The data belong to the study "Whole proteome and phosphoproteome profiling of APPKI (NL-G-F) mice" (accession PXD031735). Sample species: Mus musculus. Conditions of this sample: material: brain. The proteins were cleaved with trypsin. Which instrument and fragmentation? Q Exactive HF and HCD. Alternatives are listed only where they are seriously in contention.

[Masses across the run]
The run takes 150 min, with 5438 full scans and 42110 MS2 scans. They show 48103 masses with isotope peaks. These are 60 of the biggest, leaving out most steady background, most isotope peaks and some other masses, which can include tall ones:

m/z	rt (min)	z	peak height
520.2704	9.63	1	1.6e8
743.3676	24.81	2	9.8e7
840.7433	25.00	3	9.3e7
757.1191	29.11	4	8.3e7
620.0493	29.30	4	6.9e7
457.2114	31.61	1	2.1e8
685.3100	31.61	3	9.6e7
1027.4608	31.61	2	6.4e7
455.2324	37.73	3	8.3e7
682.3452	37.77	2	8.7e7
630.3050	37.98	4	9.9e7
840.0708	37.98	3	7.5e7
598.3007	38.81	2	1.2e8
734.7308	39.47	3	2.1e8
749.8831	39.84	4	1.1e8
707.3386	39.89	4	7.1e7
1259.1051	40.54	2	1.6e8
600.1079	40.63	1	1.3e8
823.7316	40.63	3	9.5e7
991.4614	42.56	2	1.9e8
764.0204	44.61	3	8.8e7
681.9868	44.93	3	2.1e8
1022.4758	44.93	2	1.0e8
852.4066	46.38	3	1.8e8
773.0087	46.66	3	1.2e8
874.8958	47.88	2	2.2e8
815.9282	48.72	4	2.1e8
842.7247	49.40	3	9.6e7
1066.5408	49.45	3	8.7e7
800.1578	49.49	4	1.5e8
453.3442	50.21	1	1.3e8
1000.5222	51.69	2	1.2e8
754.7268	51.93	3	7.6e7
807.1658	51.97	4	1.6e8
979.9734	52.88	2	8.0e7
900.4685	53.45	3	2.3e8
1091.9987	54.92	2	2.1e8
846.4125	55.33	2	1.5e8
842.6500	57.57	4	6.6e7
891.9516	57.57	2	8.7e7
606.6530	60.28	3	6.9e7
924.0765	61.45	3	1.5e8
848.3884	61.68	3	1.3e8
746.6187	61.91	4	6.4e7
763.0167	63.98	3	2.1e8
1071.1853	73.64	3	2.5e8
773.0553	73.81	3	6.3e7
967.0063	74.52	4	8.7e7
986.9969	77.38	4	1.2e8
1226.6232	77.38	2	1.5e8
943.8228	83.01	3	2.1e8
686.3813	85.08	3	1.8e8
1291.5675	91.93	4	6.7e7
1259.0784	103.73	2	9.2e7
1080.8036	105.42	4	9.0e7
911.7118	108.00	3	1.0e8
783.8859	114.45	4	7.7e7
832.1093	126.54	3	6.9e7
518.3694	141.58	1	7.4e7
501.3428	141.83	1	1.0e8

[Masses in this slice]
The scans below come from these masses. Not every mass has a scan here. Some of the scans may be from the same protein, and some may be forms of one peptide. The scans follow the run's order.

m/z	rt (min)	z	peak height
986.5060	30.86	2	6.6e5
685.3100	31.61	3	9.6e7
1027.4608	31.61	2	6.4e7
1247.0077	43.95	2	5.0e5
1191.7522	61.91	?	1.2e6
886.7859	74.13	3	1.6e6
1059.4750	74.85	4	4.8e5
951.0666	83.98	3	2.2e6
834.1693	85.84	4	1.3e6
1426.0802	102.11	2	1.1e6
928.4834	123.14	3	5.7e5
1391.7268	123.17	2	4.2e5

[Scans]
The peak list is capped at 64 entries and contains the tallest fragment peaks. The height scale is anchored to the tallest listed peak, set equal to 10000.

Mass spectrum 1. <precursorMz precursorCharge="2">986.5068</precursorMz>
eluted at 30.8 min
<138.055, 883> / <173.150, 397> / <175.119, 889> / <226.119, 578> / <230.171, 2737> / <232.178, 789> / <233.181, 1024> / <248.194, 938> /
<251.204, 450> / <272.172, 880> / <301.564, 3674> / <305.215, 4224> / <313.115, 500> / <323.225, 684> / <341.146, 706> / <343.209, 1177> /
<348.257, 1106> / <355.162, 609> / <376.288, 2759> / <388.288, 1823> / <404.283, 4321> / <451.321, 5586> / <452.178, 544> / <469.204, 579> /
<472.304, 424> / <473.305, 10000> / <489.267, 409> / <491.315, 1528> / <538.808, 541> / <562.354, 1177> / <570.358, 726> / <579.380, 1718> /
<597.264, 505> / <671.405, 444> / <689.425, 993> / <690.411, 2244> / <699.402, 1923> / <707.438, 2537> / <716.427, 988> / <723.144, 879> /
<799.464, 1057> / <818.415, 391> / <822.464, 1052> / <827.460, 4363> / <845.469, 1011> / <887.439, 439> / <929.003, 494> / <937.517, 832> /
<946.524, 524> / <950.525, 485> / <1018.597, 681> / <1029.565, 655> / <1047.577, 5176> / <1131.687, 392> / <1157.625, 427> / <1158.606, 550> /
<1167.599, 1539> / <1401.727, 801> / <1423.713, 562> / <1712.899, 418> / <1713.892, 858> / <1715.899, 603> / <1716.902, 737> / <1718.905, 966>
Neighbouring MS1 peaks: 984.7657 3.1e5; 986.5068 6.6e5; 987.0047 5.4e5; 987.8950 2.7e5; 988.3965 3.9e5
Likeliest peptide: [+304.2071]-VS[+79.9663]PEQPQDQQK[+304.2071]
Certainty: 99%
Protein: Protein piccolo (Pclo, Q9QYX7)
Fragment assignments: internal QP = 226.119, cleaved tag = 305.215, internal PQD = 341.146, internal PEQ = 355.162, a_1+ = 376.288, b_1+ = 404.283, y_1+ = 451.321, internal QPQD = 469.204, b_2-H3PO4+ = 473.305, y_2-NH3+ = 562.354, b_3-H3PO4+ = 570.358, y_2+ = 579.380, internal PQDQQ = 597.264, y_3-H2O+ = 689.425, y_3-NH3+ = 690.411, b_4-H3PO4+ = 699.402, y_3+ = 707.438, y_4+ = 822.464, b_5-H3PO4+ = 827.460, p-H3PO4++ = 937.517, y_5+ = 950.525, y_6-H2O+ = 1029.565, y_6+ = 1047.577, y_7-H2O+ = 1157.625, y_7-NH3+ = 1158.606, b_8-H3PO4+ = 1167.599, y_9+ = 1401.727, b_10-H3PO4+ = 1423.713

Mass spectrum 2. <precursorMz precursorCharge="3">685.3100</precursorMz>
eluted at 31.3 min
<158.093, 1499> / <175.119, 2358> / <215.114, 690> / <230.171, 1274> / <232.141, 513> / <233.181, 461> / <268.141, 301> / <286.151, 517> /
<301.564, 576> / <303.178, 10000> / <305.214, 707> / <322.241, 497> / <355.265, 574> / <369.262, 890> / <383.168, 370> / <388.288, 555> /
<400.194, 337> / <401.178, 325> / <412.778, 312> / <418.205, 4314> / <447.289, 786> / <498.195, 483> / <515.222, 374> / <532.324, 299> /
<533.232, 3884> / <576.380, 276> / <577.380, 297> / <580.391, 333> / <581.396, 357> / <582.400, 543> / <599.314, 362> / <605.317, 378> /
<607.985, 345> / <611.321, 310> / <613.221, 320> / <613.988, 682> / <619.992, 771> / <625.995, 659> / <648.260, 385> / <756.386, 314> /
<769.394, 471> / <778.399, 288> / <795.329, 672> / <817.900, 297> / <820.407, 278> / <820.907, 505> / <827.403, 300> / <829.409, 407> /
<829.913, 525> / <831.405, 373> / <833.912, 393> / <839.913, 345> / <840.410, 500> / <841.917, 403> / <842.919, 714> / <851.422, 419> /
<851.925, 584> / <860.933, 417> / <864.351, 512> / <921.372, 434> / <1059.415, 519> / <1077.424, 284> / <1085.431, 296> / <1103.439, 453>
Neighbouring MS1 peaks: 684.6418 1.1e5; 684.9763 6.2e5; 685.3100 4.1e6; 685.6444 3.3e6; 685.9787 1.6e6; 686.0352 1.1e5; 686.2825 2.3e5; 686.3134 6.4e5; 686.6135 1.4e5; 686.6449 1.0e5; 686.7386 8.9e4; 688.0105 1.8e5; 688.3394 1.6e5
Likeliest peptide: [+304.2071]-K[+304.2071]SS[+79.9663]TS[+79.9663]FDDDAGR
Certainty: 75%
Other possibilities: [+304.2071]-K[+304.2071]SS[+79.9663]T[+79.9663]SFDDDAGR - 10%; [+304.2071]-K[+304.2071]S[+79.9663]STS[+79.9663]FDDDAGR - 5%; [+304.2071]-K[+304.2071]SST[+79.9663]S[+79.9663]FDDDAGR - 5%
The site of the modification is ambiguous.
Protein: Protein piccolo (Pclo, Q9QYX7)
Fragment assignments under the best match: y_1-NH3+ = 158.093, y_1+ = 175.119, y_2-NH3+ = 215.114, y_2+ = 232.141, y_3-NH3+ = 286.151, y_3+ = 303.178, cleaved tag = 305.214, b_1++ = 369.262, y_4-H2O+ = 400.194, y_4-NH3+ = 401.178, b_2++ = 412.778, y_4+ = 418.205, b_3-H3PO4++ = 447.289, y_5-H2O+ = 515.222, y_5+ = 533.232, y_6+ = 648.260, y_7+ = 795.329, y_8-H3PO4+ = 864.351

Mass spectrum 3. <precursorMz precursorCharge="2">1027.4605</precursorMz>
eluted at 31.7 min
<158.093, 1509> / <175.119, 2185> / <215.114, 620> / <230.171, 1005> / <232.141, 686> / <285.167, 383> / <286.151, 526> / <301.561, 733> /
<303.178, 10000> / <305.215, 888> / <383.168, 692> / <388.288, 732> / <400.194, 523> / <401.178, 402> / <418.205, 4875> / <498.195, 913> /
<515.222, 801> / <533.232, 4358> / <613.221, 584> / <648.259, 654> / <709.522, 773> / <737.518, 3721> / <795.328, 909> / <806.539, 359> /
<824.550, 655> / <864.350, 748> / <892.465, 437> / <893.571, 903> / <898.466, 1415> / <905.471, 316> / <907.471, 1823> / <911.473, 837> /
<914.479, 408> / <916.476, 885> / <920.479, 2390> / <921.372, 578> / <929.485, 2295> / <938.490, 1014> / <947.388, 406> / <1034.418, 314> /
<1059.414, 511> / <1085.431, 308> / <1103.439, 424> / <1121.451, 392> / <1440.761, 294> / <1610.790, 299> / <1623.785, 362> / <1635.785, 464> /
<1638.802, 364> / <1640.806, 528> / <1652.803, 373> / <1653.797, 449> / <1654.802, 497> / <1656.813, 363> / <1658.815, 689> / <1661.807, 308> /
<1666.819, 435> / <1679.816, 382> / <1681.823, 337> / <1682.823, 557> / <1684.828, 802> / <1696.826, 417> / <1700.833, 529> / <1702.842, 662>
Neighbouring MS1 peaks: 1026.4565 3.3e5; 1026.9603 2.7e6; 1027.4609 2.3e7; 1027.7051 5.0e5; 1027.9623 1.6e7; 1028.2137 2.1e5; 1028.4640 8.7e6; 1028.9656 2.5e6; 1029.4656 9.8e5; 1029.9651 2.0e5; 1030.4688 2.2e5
Likeliest peptide: [+304.2071]-K[+304.2071]SS[+79.9663]TS[+79.9663]FDDDAGR
Certainty: 65%
Other possibilities: [+304.2071]-K[+304.2071]SST[+79.9663]S[+79.9663]FDDDAGR - 25%; [+304.2071]-K[+304.2071]S[+79.9663]STS[+79.9663]FDDDAGR - 5%
The site of the modification is ambiguous.
Protein: Protein piccolo (Pclo, Q9QYX7)
Fragment assignments under the best match: y_1-NH3+ = 158.093, y_1+ = 175.119, y_2-NH3+ = 215.114, y_2+ = 232.141, y_3-H2O+ = 285.167, y_3-NH3+ = 286.151, y_3+ = 303.178, cleaved tag = 305.215, y_4-H2O+ = 400.194, y_4-NH3+ = 401.178, y_4+ = 418.205, y_5-H2O+ = 515.222, y_5+ = 533.232, y_6+ = 648.259, a_1+ = 709.522, b_1+ = 737.518, y_7+ = 795.328, b_2-H2O+ = 806.539, b_2+ = 824.550, y_8-H3PO4+ = 864.350, b_3-H3PO4+ = 893.571

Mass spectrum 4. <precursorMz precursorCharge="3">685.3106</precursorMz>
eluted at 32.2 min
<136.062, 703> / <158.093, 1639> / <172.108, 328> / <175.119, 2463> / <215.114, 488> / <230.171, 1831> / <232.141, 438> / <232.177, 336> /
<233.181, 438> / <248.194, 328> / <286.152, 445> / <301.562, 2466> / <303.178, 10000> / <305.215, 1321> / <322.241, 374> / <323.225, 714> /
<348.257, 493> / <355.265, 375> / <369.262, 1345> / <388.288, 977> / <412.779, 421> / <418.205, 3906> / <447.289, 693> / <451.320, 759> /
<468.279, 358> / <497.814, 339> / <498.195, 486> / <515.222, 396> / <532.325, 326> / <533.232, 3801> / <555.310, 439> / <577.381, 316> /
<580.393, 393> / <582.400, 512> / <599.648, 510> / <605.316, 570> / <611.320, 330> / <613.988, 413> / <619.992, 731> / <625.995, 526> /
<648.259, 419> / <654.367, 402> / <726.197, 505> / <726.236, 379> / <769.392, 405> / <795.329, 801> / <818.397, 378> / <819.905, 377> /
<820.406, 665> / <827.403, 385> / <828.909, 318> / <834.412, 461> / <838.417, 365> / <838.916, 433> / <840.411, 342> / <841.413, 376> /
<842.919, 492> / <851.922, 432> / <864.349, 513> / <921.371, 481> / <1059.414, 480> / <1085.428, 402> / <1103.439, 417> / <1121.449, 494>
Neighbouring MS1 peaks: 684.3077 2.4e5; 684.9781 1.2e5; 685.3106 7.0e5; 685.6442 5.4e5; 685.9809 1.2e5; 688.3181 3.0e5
Likeliest peptide: [+304.2071]-K[+304.2071]SS[+79.9663]TS[+79.9663]FDDDAGR
Certainty: 80%
Other possibilities: [+304.2071]-K[+304.2071]SST[+79.9663]S[+79.9663]FDDDAGR - 10%; [+304.2071]-K[+304.2071]S[+79.9663]STS[+79.9663]FDDDAGR - 5%
The site of the modification is ambiguous.
Protein: Protein piccolo (Pclo, Q9QYX7)
Fragment assignments under the best match: y_1-NH3+ = 158.093, y_1+ = 175.119, y_2-NH3+ = 215.114, y_2+ = 232.141, y_3-NH3+ = 286.152, y_3+ = 303.178, cleaved tag = 305.215, b_1++ = 369.262, b_2++ = 412.779, y_4+ = 418.205, b_3-H3PO4++ = 447.289, b_4-H3PO4++ = 497.814, y_5-H2O+ = 515.222, y_5+ = 533.232, y_6+ = 648.259, y_7+ = 795.329, y_8-H3PO4+ = 864.349

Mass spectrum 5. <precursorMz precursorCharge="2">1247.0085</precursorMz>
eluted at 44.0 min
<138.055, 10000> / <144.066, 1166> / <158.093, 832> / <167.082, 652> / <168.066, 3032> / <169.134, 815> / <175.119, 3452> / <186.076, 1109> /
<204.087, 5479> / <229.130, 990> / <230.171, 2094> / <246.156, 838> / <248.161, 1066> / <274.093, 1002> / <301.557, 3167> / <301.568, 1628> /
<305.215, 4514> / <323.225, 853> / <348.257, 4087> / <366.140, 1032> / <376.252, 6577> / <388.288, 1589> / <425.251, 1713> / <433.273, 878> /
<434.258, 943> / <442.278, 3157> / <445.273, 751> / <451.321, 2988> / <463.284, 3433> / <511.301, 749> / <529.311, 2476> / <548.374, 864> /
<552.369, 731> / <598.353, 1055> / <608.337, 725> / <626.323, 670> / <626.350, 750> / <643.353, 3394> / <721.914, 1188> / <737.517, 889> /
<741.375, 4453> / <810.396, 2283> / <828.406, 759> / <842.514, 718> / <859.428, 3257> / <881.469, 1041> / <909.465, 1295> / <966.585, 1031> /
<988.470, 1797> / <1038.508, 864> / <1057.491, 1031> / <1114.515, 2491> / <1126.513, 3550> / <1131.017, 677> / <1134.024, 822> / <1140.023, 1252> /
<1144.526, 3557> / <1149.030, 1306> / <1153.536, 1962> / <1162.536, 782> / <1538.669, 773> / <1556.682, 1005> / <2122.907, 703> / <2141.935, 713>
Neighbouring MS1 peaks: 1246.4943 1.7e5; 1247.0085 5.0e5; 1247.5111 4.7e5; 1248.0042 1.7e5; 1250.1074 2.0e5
Likeliest peptide: [+304.2071]-ASYDS[+79.9663]VEDSS[+79.9663]ESENSPVAR
Certainty: 90%
Other possibilities: [+304.2071]-ASYDS[+79.9663]VEDS[+79.9663]SESENSPVAR - 5%
The site of the modification is ambiguous.
Protein: Protein piccolo (Pclo, Q9QYX7)
Fragment assignments under the best match: y_1-NH3+ = 158.093, y_1+ = 175.119, y_2-NH3+ = 229.130, y_2+ = 246.156, cleaved tag = 305.215, a_1+ = 348.257, b_1+ = 376.252, y_4-NH3+ = 425.251, y_4+ = 442.278, b_2-H2O+ = 445.273, b_2+ = 463.284, y_5-H2O+ = 511.301, y_5+ = 529.311, a_3+ = 598.353, b_3-H2O+ = 608.337, y_6-NH3+ = 626.323, b_3+ = 626.350, y_6+ = 643.353, b_4+ = 741.375, b_5-H3PO4+ = 810.396, y_8+ = 859.428, b_6-H3PO4+ = 909.465, y_9+ = 988.470, b_7-H3PO4+ = 1038.508, y_10-H3PO4+ = 1057.491, y_11-H3PO4+ = 1144.526, b_8-H3PO4+ = 1153.536

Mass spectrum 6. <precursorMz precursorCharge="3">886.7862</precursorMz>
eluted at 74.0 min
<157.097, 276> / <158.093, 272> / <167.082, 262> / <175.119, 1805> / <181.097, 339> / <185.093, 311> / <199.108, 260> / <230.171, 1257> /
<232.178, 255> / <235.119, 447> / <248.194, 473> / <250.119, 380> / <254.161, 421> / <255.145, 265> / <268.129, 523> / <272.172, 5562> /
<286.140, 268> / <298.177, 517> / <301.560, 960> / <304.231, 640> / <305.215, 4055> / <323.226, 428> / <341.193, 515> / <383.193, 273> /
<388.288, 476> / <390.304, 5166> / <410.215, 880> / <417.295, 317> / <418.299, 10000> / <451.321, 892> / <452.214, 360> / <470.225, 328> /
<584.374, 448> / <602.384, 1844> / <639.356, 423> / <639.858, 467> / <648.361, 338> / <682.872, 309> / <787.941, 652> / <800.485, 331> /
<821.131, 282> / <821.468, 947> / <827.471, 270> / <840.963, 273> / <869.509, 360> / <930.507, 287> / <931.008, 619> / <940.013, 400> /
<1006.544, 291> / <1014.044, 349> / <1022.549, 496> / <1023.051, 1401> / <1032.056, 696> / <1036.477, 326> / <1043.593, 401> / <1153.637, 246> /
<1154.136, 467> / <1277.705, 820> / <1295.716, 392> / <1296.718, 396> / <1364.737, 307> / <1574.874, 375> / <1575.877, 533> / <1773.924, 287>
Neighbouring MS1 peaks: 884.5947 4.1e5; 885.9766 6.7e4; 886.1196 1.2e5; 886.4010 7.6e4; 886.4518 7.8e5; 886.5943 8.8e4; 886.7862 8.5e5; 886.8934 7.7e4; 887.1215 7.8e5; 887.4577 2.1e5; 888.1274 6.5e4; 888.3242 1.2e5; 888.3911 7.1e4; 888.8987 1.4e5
Likeliest peptide: [+304.2071]-LPSPTS[+79.9663]PLSPHSNK[+304.2071]SS[+79.9663]PR selected as M+1
Certainty: 40%
Other possibilities: [+304.2071]-LPSPTSPLS[+79.9663]PHSNK[+304.2071]SS[+79.9663]PR selected as M+1 - 40%
The site of the modification is ambiguous.
Protein: Protein piccolo (Pclo, Q9QYX7), if the peptide is right
Fragment assignments under the best match: internal PS-CO = 157.097, y_1-NH3+ = 158.093, internal PS-H2O = 167.082, y_1+ = 175.119, internal PT-H2O = 181.097, internal PS = 185.093, internal PT = 199.108, internal PH = 235.119, y_2-H2O+ = 254.161, y_2-NH3+ = 255.145, internal SPT-H2O = 268.129, y_2+ = 272.172, internal SPT = 286.140, internal PLS = 298.177, cleaved tag = 305.215, y_3-H3PO4+ = 341.193, internal PSPT = 383.193, a_1+ = 390.304, b_1+ = 418.299, b_3-H2O+ = 584.374, b_3+ = 602.384, y_9-H3PO4++ = 648.361, b_5+ = 800.485, b_6-H3PO4+ = 869.509, y_9-H3PO4+ = 1295.716, y_9-H3PO4+ isotope = 1296.718

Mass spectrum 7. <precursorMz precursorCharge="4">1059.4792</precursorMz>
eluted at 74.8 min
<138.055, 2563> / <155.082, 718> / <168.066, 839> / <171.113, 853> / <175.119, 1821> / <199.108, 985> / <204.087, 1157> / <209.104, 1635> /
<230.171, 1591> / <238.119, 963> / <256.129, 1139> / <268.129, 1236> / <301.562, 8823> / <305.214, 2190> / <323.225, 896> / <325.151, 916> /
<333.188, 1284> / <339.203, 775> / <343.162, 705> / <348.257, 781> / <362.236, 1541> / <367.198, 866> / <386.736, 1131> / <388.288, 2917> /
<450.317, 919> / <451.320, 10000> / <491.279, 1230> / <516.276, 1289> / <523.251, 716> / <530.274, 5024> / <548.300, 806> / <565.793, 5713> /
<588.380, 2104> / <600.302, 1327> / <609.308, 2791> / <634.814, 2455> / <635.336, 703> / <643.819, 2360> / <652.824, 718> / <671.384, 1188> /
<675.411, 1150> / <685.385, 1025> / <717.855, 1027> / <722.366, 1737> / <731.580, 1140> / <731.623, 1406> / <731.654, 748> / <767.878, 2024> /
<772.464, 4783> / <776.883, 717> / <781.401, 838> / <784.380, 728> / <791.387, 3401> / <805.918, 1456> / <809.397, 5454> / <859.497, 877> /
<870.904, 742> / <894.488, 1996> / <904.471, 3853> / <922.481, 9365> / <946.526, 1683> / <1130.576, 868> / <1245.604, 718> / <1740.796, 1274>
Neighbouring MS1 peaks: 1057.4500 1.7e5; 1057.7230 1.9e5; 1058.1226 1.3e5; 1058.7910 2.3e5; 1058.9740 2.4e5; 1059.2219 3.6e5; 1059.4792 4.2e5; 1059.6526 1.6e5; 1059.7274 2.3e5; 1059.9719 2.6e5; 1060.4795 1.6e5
Likeliest peptide: [+304.2071]-GEGSSSLHASSFT[+79.9663]PGTS[+79.9663]PTSVSSLDEDSDSSPSHK[+304.2071] selected as M+2
Certainty: 10%
Other possibilities: [+304.2071]-GEGSSSLHASSFT[+79.9663]PGTSPTSVSSLDEDS[+79.9663]DSSPSHK[+304.2071] selected as M+2 - 10%; [+304.2071]-GEGSSSLHASSFTPGTS[+79.9663]PTSVSSLDEDS[+79.9663]DSSPSHK[+304.2071] selected as M+2 - 10%; [+304.2071]-GEGSSSLHASS[+79.9663]FTPGTS[+79.9663]PTSVSSLDEDSDSSPSHK[+304.2071] selected as M+2 - 5%
The site of the modification is ambiguous.
Protein: Protein piccolo (Pclo, Q9QYX7), if the peptide is right
Fragment assignments under the best match: internal PG = 155.082, internal PT-CO = 171.113, internal PT = 199.108, internal HA = 209.104, internal PGT-H2O = 238.119, internal PGT = 256.129, cleaved tag = 305.214, b_1+ = 362.236, y_4++ = 386.736, y_1+ = 451.320, b_2+ = 491.279, b_8++ = 530.274, b_3+ = 548.300, b_9++ = 565.793, y_2+ = 588.380, b_10-H2O++ = 600.302, b_10++ = 609.308, b_4+ = 635.336, b_11-H2O++ = 643.819, b_11++ = 652.824, y_3+ = 675.411, b_5+ = 722.366, b_13-H3PO4++ = 767.878, y_4+ = 772.464, a_6+ = 781.401, b_6-H2O+ = 791.387, b_6+ = 809.397, y_5+ = 859.497, a_7+ = 894.488, b_7-H2O+ = 904.471, b_7+ = 922.481, y_6+ = 946.526, b_9+ = 1130.576, y_9-H2O+ = 1245.604

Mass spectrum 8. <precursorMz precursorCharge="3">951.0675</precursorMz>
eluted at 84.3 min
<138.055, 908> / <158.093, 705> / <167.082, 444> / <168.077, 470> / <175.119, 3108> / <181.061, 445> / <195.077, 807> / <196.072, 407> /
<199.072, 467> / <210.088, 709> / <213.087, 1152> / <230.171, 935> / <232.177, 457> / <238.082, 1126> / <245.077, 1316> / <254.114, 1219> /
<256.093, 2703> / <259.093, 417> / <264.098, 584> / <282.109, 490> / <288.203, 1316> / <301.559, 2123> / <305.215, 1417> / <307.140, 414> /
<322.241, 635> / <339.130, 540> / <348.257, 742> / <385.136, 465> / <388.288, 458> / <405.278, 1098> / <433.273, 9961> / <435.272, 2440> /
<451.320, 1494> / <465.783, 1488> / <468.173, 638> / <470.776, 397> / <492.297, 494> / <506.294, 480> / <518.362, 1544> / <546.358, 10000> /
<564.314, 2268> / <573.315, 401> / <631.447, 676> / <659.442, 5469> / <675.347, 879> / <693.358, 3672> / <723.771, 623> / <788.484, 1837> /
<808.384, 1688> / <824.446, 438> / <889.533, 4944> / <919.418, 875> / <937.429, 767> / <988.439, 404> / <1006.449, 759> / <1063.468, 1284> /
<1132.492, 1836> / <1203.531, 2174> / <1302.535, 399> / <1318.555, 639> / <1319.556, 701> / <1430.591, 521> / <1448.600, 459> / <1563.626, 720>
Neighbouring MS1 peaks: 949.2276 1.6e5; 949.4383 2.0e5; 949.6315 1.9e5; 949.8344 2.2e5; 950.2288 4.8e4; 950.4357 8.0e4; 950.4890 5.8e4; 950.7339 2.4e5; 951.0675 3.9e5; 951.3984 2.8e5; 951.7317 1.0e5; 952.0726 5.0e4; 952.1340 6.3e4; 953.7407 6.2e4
Likeliest peptide: [+304.2071]-QIIEM[+15.9949]SADEDAS[+79.9663]GS[+79.9663]EDEEFIR
Certainty: 65%
Other possibilities: [+304.2071]-QIIEM[+15.9949]S[+79.9663]ADEDASGS[+79.9663]EDEEFIR - 25%
The site of the modification is ambiguous.
Protein: Protein piccolo (Pclo, Q9QYX7)
Fragment assignments under the best match: y_1-NH3+ = 158.093, y_1+ = 175.119, internal DE = 245.077, internal EE = 259.093, y_2+ = 288.203, cleaved tag = 305.215, a_1+ = 405.278, b_1+ = 433.273, y_3+ = 435.272, a_2+ = 518.362, b_2+ = 546.358, y_4+ = 564.314, a_3+ = 631.447, b_3+ = 659.442, y_5-H2O+ = 675.347, y_5+ = 693.358, b_4+ = 788.484, y_6+ = 808.384, y_7-H2O+ = 919.418, y_7+ = 937.429, y_8-H3PO4+ = 1006.449, y_9-H3PO4+ = 1063.468

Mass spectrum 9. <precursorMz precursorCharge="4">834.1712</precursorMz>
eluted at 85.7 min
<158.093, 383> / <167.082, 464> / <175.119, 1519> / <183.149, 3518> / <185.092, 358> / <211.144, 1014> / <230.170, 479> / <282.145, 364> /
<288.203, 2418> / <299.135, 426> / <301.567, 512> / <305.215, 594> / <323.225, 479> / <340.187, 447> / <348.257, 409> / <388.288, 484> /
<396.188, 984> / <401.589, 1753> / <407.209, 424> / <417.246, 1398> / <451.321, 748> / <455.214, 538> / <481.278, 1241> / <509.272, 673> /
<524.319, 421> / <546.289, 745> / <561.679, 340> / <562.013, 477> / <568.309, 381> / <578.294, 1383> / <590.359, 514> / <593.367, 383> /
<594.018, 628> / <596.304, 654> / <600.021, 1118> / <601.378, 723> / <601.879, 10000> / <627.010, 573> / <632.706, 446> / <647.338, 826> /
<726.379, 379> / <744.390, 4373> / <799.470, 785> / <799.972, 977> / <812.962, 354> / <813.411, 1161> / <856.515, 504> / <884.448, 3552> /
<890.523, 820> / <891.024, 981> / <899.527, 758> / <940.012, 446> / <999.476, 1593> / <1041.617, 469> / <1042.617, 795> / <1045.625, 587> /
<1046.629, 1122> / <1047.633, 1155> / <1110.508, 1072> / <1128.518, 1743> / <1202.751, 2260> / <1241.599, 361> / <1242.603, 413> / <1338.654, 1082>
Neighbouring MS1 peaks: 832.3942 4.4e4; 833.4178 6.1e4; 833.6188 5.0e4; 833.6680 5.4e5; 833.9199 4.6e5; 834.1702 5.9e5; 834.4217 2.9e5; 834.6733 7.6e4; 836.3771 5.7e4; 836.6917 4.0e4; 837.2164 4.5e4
Likeliest peptide: [+304.2071]-ERPK[+304.2071]T[+79.9663]PPSNLSPIEDAS[+79.9663]PTEELR selected as M+2
Certainty: 98%
Protein: Protein piccolo (Pclo, Q9QYX7)
Fragment assignments: y_1-NH3+ = 158.093, internal PS-H2O = 167.082, y_1+ = 175.119, internal PI-CO = 183.149, internal PS = 185.092, internal PI = 211.144, internal PPS = 282.145, y_2+ = 288.203, internal PSN = 299.135, cleaved tag = 305.215, internal PIE = 340.187, internal PPSN = 396.188, y_7-H3PO4++ = 407.209, y_3+ = 417.246, internal PIED = 455.214, internal PPSNL = 509.272, y_4+ = 546.289, b_2+ = 590.359, internal PPSNLS = 596.304, b_5-H3PO4++ = 601.879, y_5+ = 647.338, y_6-H2O+ = 726.379, y_6+ = 744.390, b_9-H3PO4++ = 799.470, b_9-H3PO4++ isotope = 799.972, y_7-H3PO4+ = 813.411, y_8-H3PO4+ = 884.448, b_11-H3PO4++ = 899.527, b_11-NH3++ = 940.012, y_9-H3PO4+ = 999.476, y_10-H3PO4+ = 1128.518, b_5-H3PO4+ = 1202.751, y_11-H3PO4+ = 1241.599, y_11-H3PO4+ isotope = 1242.603, y_12-H3PO4+ = 1338.654

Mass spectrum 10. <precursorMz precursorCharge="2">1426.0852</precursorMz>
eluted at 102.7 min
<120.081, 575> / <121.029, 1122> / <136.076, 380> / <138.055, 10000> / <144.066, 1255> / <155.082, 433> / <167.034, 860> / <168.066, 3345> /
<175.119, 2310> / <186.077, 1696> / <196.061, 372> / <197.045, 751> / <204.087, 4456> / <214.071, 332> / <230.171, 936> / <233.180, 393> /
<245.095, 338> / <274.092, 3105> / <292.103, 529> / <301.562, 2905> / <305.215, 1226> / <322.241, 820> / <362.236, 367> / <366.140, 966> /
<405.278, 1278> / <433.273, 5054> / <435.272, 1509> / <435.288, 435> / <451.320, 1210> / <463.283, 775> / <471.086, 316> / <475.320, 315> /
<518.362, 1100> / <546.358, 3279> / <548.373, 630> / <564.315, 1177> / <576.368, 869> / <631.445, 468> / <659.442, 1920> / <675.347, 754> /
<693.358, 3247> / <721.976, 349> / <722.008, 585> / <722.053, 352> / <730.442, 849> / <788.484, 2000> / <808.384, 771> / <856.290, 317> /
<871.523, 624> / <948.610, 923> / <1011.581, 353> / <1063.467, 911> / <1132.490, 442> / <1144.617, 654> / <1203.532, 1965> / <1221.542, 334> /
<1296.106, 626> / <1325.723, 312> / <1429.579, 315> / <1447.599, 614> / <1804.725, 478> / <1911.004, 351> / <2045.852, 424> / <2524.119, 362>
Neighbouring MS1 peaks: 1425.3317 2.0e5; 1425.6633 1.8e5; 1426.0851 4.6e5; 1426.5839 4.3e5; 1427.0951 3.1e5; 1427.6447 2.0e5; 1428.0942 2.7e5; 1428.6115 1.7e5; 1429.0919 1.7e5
Likeliest peptide: [+304.2071]-QIIEM[+15.9949]S[+79.9663]ADEDASGS[+79.9663]EDEEFIR
Certainty: 85%
Other possibilities: [+304.2071]-QIIEM[+15.9949]S[+79.9663]ADEDAS[+79.9663]GSEDEEFIR - 10%
The site of the modification is ambiguous.
Protein: Protein piccolo (Pclo, Q9QYX7)
Fragment assignments under the best match: F immonium = 120.081, y_1+ = 175.119, cleaved tag = 305.215, a_1+ = 405.278, b_1+ = 433.273, y_3+ = 435.272, a_2+ = 518.362, b_2+ = 546.358, y_4+ = 564.315, a_3+ = 631.445, b_3+ = 659.442, y_5-H2O+ = 675.347, y_5+ = 693.358, b_4+ = 788.484, y_6+ = 808.384, b_5-CH4SO+ = 871.523, y_9-H3PO4+ = 1063.467, y_11-H3PO4+ = 1221.542

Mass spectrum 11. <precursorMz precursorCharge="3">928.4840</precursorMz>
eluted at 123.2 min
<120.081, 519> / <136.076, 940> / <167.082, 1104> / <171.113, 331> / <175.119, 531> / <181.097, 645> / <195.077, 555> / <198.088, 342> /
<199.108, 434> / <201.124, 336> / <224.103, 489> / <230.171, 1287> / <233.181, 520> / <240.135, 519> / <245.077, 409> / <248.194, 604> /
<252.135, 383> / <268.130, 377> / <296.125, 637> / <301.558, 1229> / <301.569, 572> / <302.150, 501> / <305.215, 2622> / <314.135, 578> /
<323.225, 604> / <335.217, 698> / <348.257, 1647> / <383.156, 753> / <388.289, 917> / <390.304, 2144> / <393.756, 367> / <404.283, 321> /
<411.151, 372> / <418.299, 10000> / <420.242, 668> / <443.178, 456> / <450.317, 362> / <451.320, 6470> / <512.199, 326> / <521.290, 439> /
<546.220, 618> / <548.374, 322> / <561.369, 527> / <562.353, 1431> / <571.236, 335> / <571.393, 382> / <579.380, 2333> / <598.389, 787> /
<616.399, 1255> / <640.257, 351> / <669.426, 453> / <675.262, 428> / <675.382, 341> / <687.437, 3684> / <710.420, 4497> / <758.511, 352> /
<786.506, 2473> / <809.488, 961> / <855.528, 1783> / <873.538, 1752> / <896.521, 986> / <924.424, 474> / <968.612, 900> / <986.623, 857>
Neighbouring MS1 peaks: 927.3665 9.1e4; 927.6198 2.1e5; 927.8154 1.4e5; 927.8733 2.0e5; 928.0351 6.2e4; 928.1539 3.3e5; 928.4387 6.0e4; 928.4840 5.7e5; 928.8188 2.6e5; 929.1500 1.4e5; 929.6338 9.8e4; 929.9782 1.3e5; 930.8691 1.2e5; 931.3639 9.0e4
Likeliest peptide: [+304.2071]-LPTAVSLYS[+79.9663]PTDEQSVMQK[+304.2071] selected as M+1
Certainty: 85%
Other possibilities: [+304.2071]-LPTAVSLY[+79.9663]SPTDEQSVMQK[+304.2071] selected as M+1 - 5%; [+304.2071]-LPTAVSLYSPT[+79.9663]DEQSVMQK[+304.2071] selected as M+1 - 5%
The site of the modification is ambiguous.
Protein: Protein piccolo (Pclo, Q9QYX7)
Fragment assignments under the best match: Y immonium = 136.076, internal AV = 171.113, internal PT-H2O = 181.097, internal PT = 199.108, internal SL = 201.124, internal DE = 245.077, internal PTD-H2O = 296.125, cleaved tag = 305.215, internal PTD = 314.135, a_1+ = 390.304, b_1+ = 418.299, internal PTDE = 443.178, y_1+ = 451.320, y_2-H2O+ = 561.369, y_2-NH3+ = 562.353, internal PTDEQ = 571.236, y_2+ = 579.380, b_3-H2O+ = 598.389, b_3+ = 616.399, b_4-H2O+ = 669.426, b_4+ = 687.437, y_3+ = 710.420, a_5+ = 758.511, b_5+ = 786.506, y_4+ = 809.488, b_6-H2O+ = 855.528, b_6+ = 873.538, y_5+ = 896.521, b_7-H2O+ = 968.612, b_7+ = 986.623

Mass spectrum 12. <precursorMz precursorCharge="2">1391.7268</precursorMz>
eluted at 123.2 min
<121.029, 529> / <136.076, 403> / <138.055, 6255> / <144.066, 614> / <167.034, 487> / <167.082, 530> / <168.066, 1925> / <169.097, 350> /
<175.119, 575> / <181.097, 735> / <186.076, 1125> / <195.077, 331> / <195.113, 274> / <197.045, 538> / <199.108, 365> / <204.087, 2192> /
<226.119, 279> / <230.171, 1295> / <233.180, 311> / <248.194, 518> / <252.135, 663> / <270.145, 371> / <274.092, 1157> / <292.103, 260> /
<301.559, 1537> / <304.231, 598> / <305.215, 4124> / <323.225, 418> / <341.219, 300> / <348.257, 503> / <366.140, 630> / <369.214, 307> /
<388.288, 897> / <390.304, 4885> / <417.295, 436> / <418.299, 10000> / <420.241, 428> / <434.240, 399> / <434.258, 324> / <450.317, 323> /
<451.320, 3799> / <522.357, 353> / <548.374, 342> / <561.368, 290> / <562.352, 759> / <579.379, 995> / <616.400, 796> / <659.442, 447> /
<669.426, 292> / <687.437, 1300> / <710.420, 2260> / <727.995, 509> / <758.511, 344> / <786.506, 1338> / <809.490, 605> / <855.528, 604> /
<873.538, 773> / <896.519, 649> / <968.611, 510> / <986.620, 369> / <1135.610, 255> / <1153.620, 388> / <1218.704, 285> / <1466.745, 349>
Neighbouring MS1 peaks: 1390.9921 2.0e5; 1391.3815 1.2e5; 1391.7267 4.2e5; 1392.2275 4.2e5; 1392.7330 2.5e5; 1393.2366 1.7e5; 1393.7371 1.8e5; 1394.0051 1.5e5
Likeliest peptide: [+304.2071]-LPTAVSLYS[+79.9663]PTDEQSVMQK[+304.2071]
Certainty: 90%
Protein: Protein piccolo (Pclo, Q9QYX7)
Fragment assignments: Y immonium = 136.076, internal PT-H2O = 181.097, internal PT = 199.108, internal PTA-H2O = 252.135, internal PTA = 270.145, cleaved tag = 305.215, internal PTAV = 369.214, a_1+ = 390.304, b_1+ = 418.299, y_1+ = 451.320, y_2-H2O+ = 561.368, y_2-NH3+ = 562.352, y_2+ = 579.379, b_3+ = 616.400, a_4+ = 659.442, b_4-H2O+ = 669.426, b_4+ = 687.437, y_3+ = 710.420, a_5+ = 758.511, b_5+ = 786.506, y_4+ = 809.490, b_6-H2O+ = 855.528, b_6+ = 873.538, y_5+ = 896.519, b_7-H2O+ = 968.611, b_7+ = 986.620, y_7-H2O+ = 1135.610, y_7+ = 1153.620, b_9-H3PO4+ = 1218.704, y_10+ = 1466.745

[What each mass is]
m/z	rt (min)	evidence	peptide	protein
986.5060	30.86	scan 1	[+304.2071]-VS[+79.9663]PEQPQDQQK[+304.2071]	Pclo
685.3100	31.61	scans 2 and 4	[+304.2071]-K[+304.2071]SS[+79.9663]TS[+79.9663]FDDDAGR (site uncertain)	Pclo
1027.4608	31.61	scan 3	[+304.2071]-K[+304.2071]SS[+79.9663]TS[+79.9663]FDDDAGR (site uncertain)	Pclo
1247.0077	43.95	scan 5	[+304.2071]-ASYDS[+79.9663]VEDSS[+79.9663]ESENSPVAR (site uncertain)	Pclo
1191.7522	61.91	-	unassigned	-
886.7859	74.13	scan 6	[+304.2071]-LPSPTS[+79.9663]PLSPHSNK[+304.2071]SS[+79.9663]PR selected as M+1 (only a guess)	Pclo, if the peptide is right
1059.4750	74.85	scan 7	[+304.2071]-GEGSSSLHASSFT[+79.9663]PGTS[+79.9663]PTSVSSLDEDSDSSPSHK[+304.2071] selected as M+2 (only a guess)	Pclo, if the peptide is right
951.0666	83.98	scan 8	[+304.2071]-QIIEM[+15.9949]SADEDAS[+79.9663]GS[+79.9663]EDEEFIR (site uncertain)	Pclo
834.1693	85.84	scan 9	[+304.2071]-ERPK[+304.2071]T[+79.9663]PPSNLSPIEDAS[+79.9663]PTEELR selected as M+2	Pclo
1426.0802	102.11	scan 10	[+304.2071]-QIIEM[+15.9949]S[+79.9663]ADEDASGS[+79.9663]EDEEFIR (site uncertain)	Pclo
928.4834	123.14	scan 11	[+304.2071]-LPTAVSLYS[+79.9663]PTDEQSVMQK[+304.2071] selected as M+1 (site uncertain)	Pclo
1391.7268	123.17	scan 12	[+304.2071]-LPTAVSLYS[+79.9663]PTDEQSVMQK[+304.2071]	Pclo

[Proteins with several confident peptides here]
- Scans 1, 2, 3, 4, 5, 8, 9, 10, 11 and 12: 6 peptides of Protein piccolo (Pclo, Q9QYX7). These scans cover residues 1377-1387, 1443-1461, 1494-1514, 1549-1560, 1756-1778 and 1821-1839 of its 5068 residues. Scans 6 and 7 may belong here too.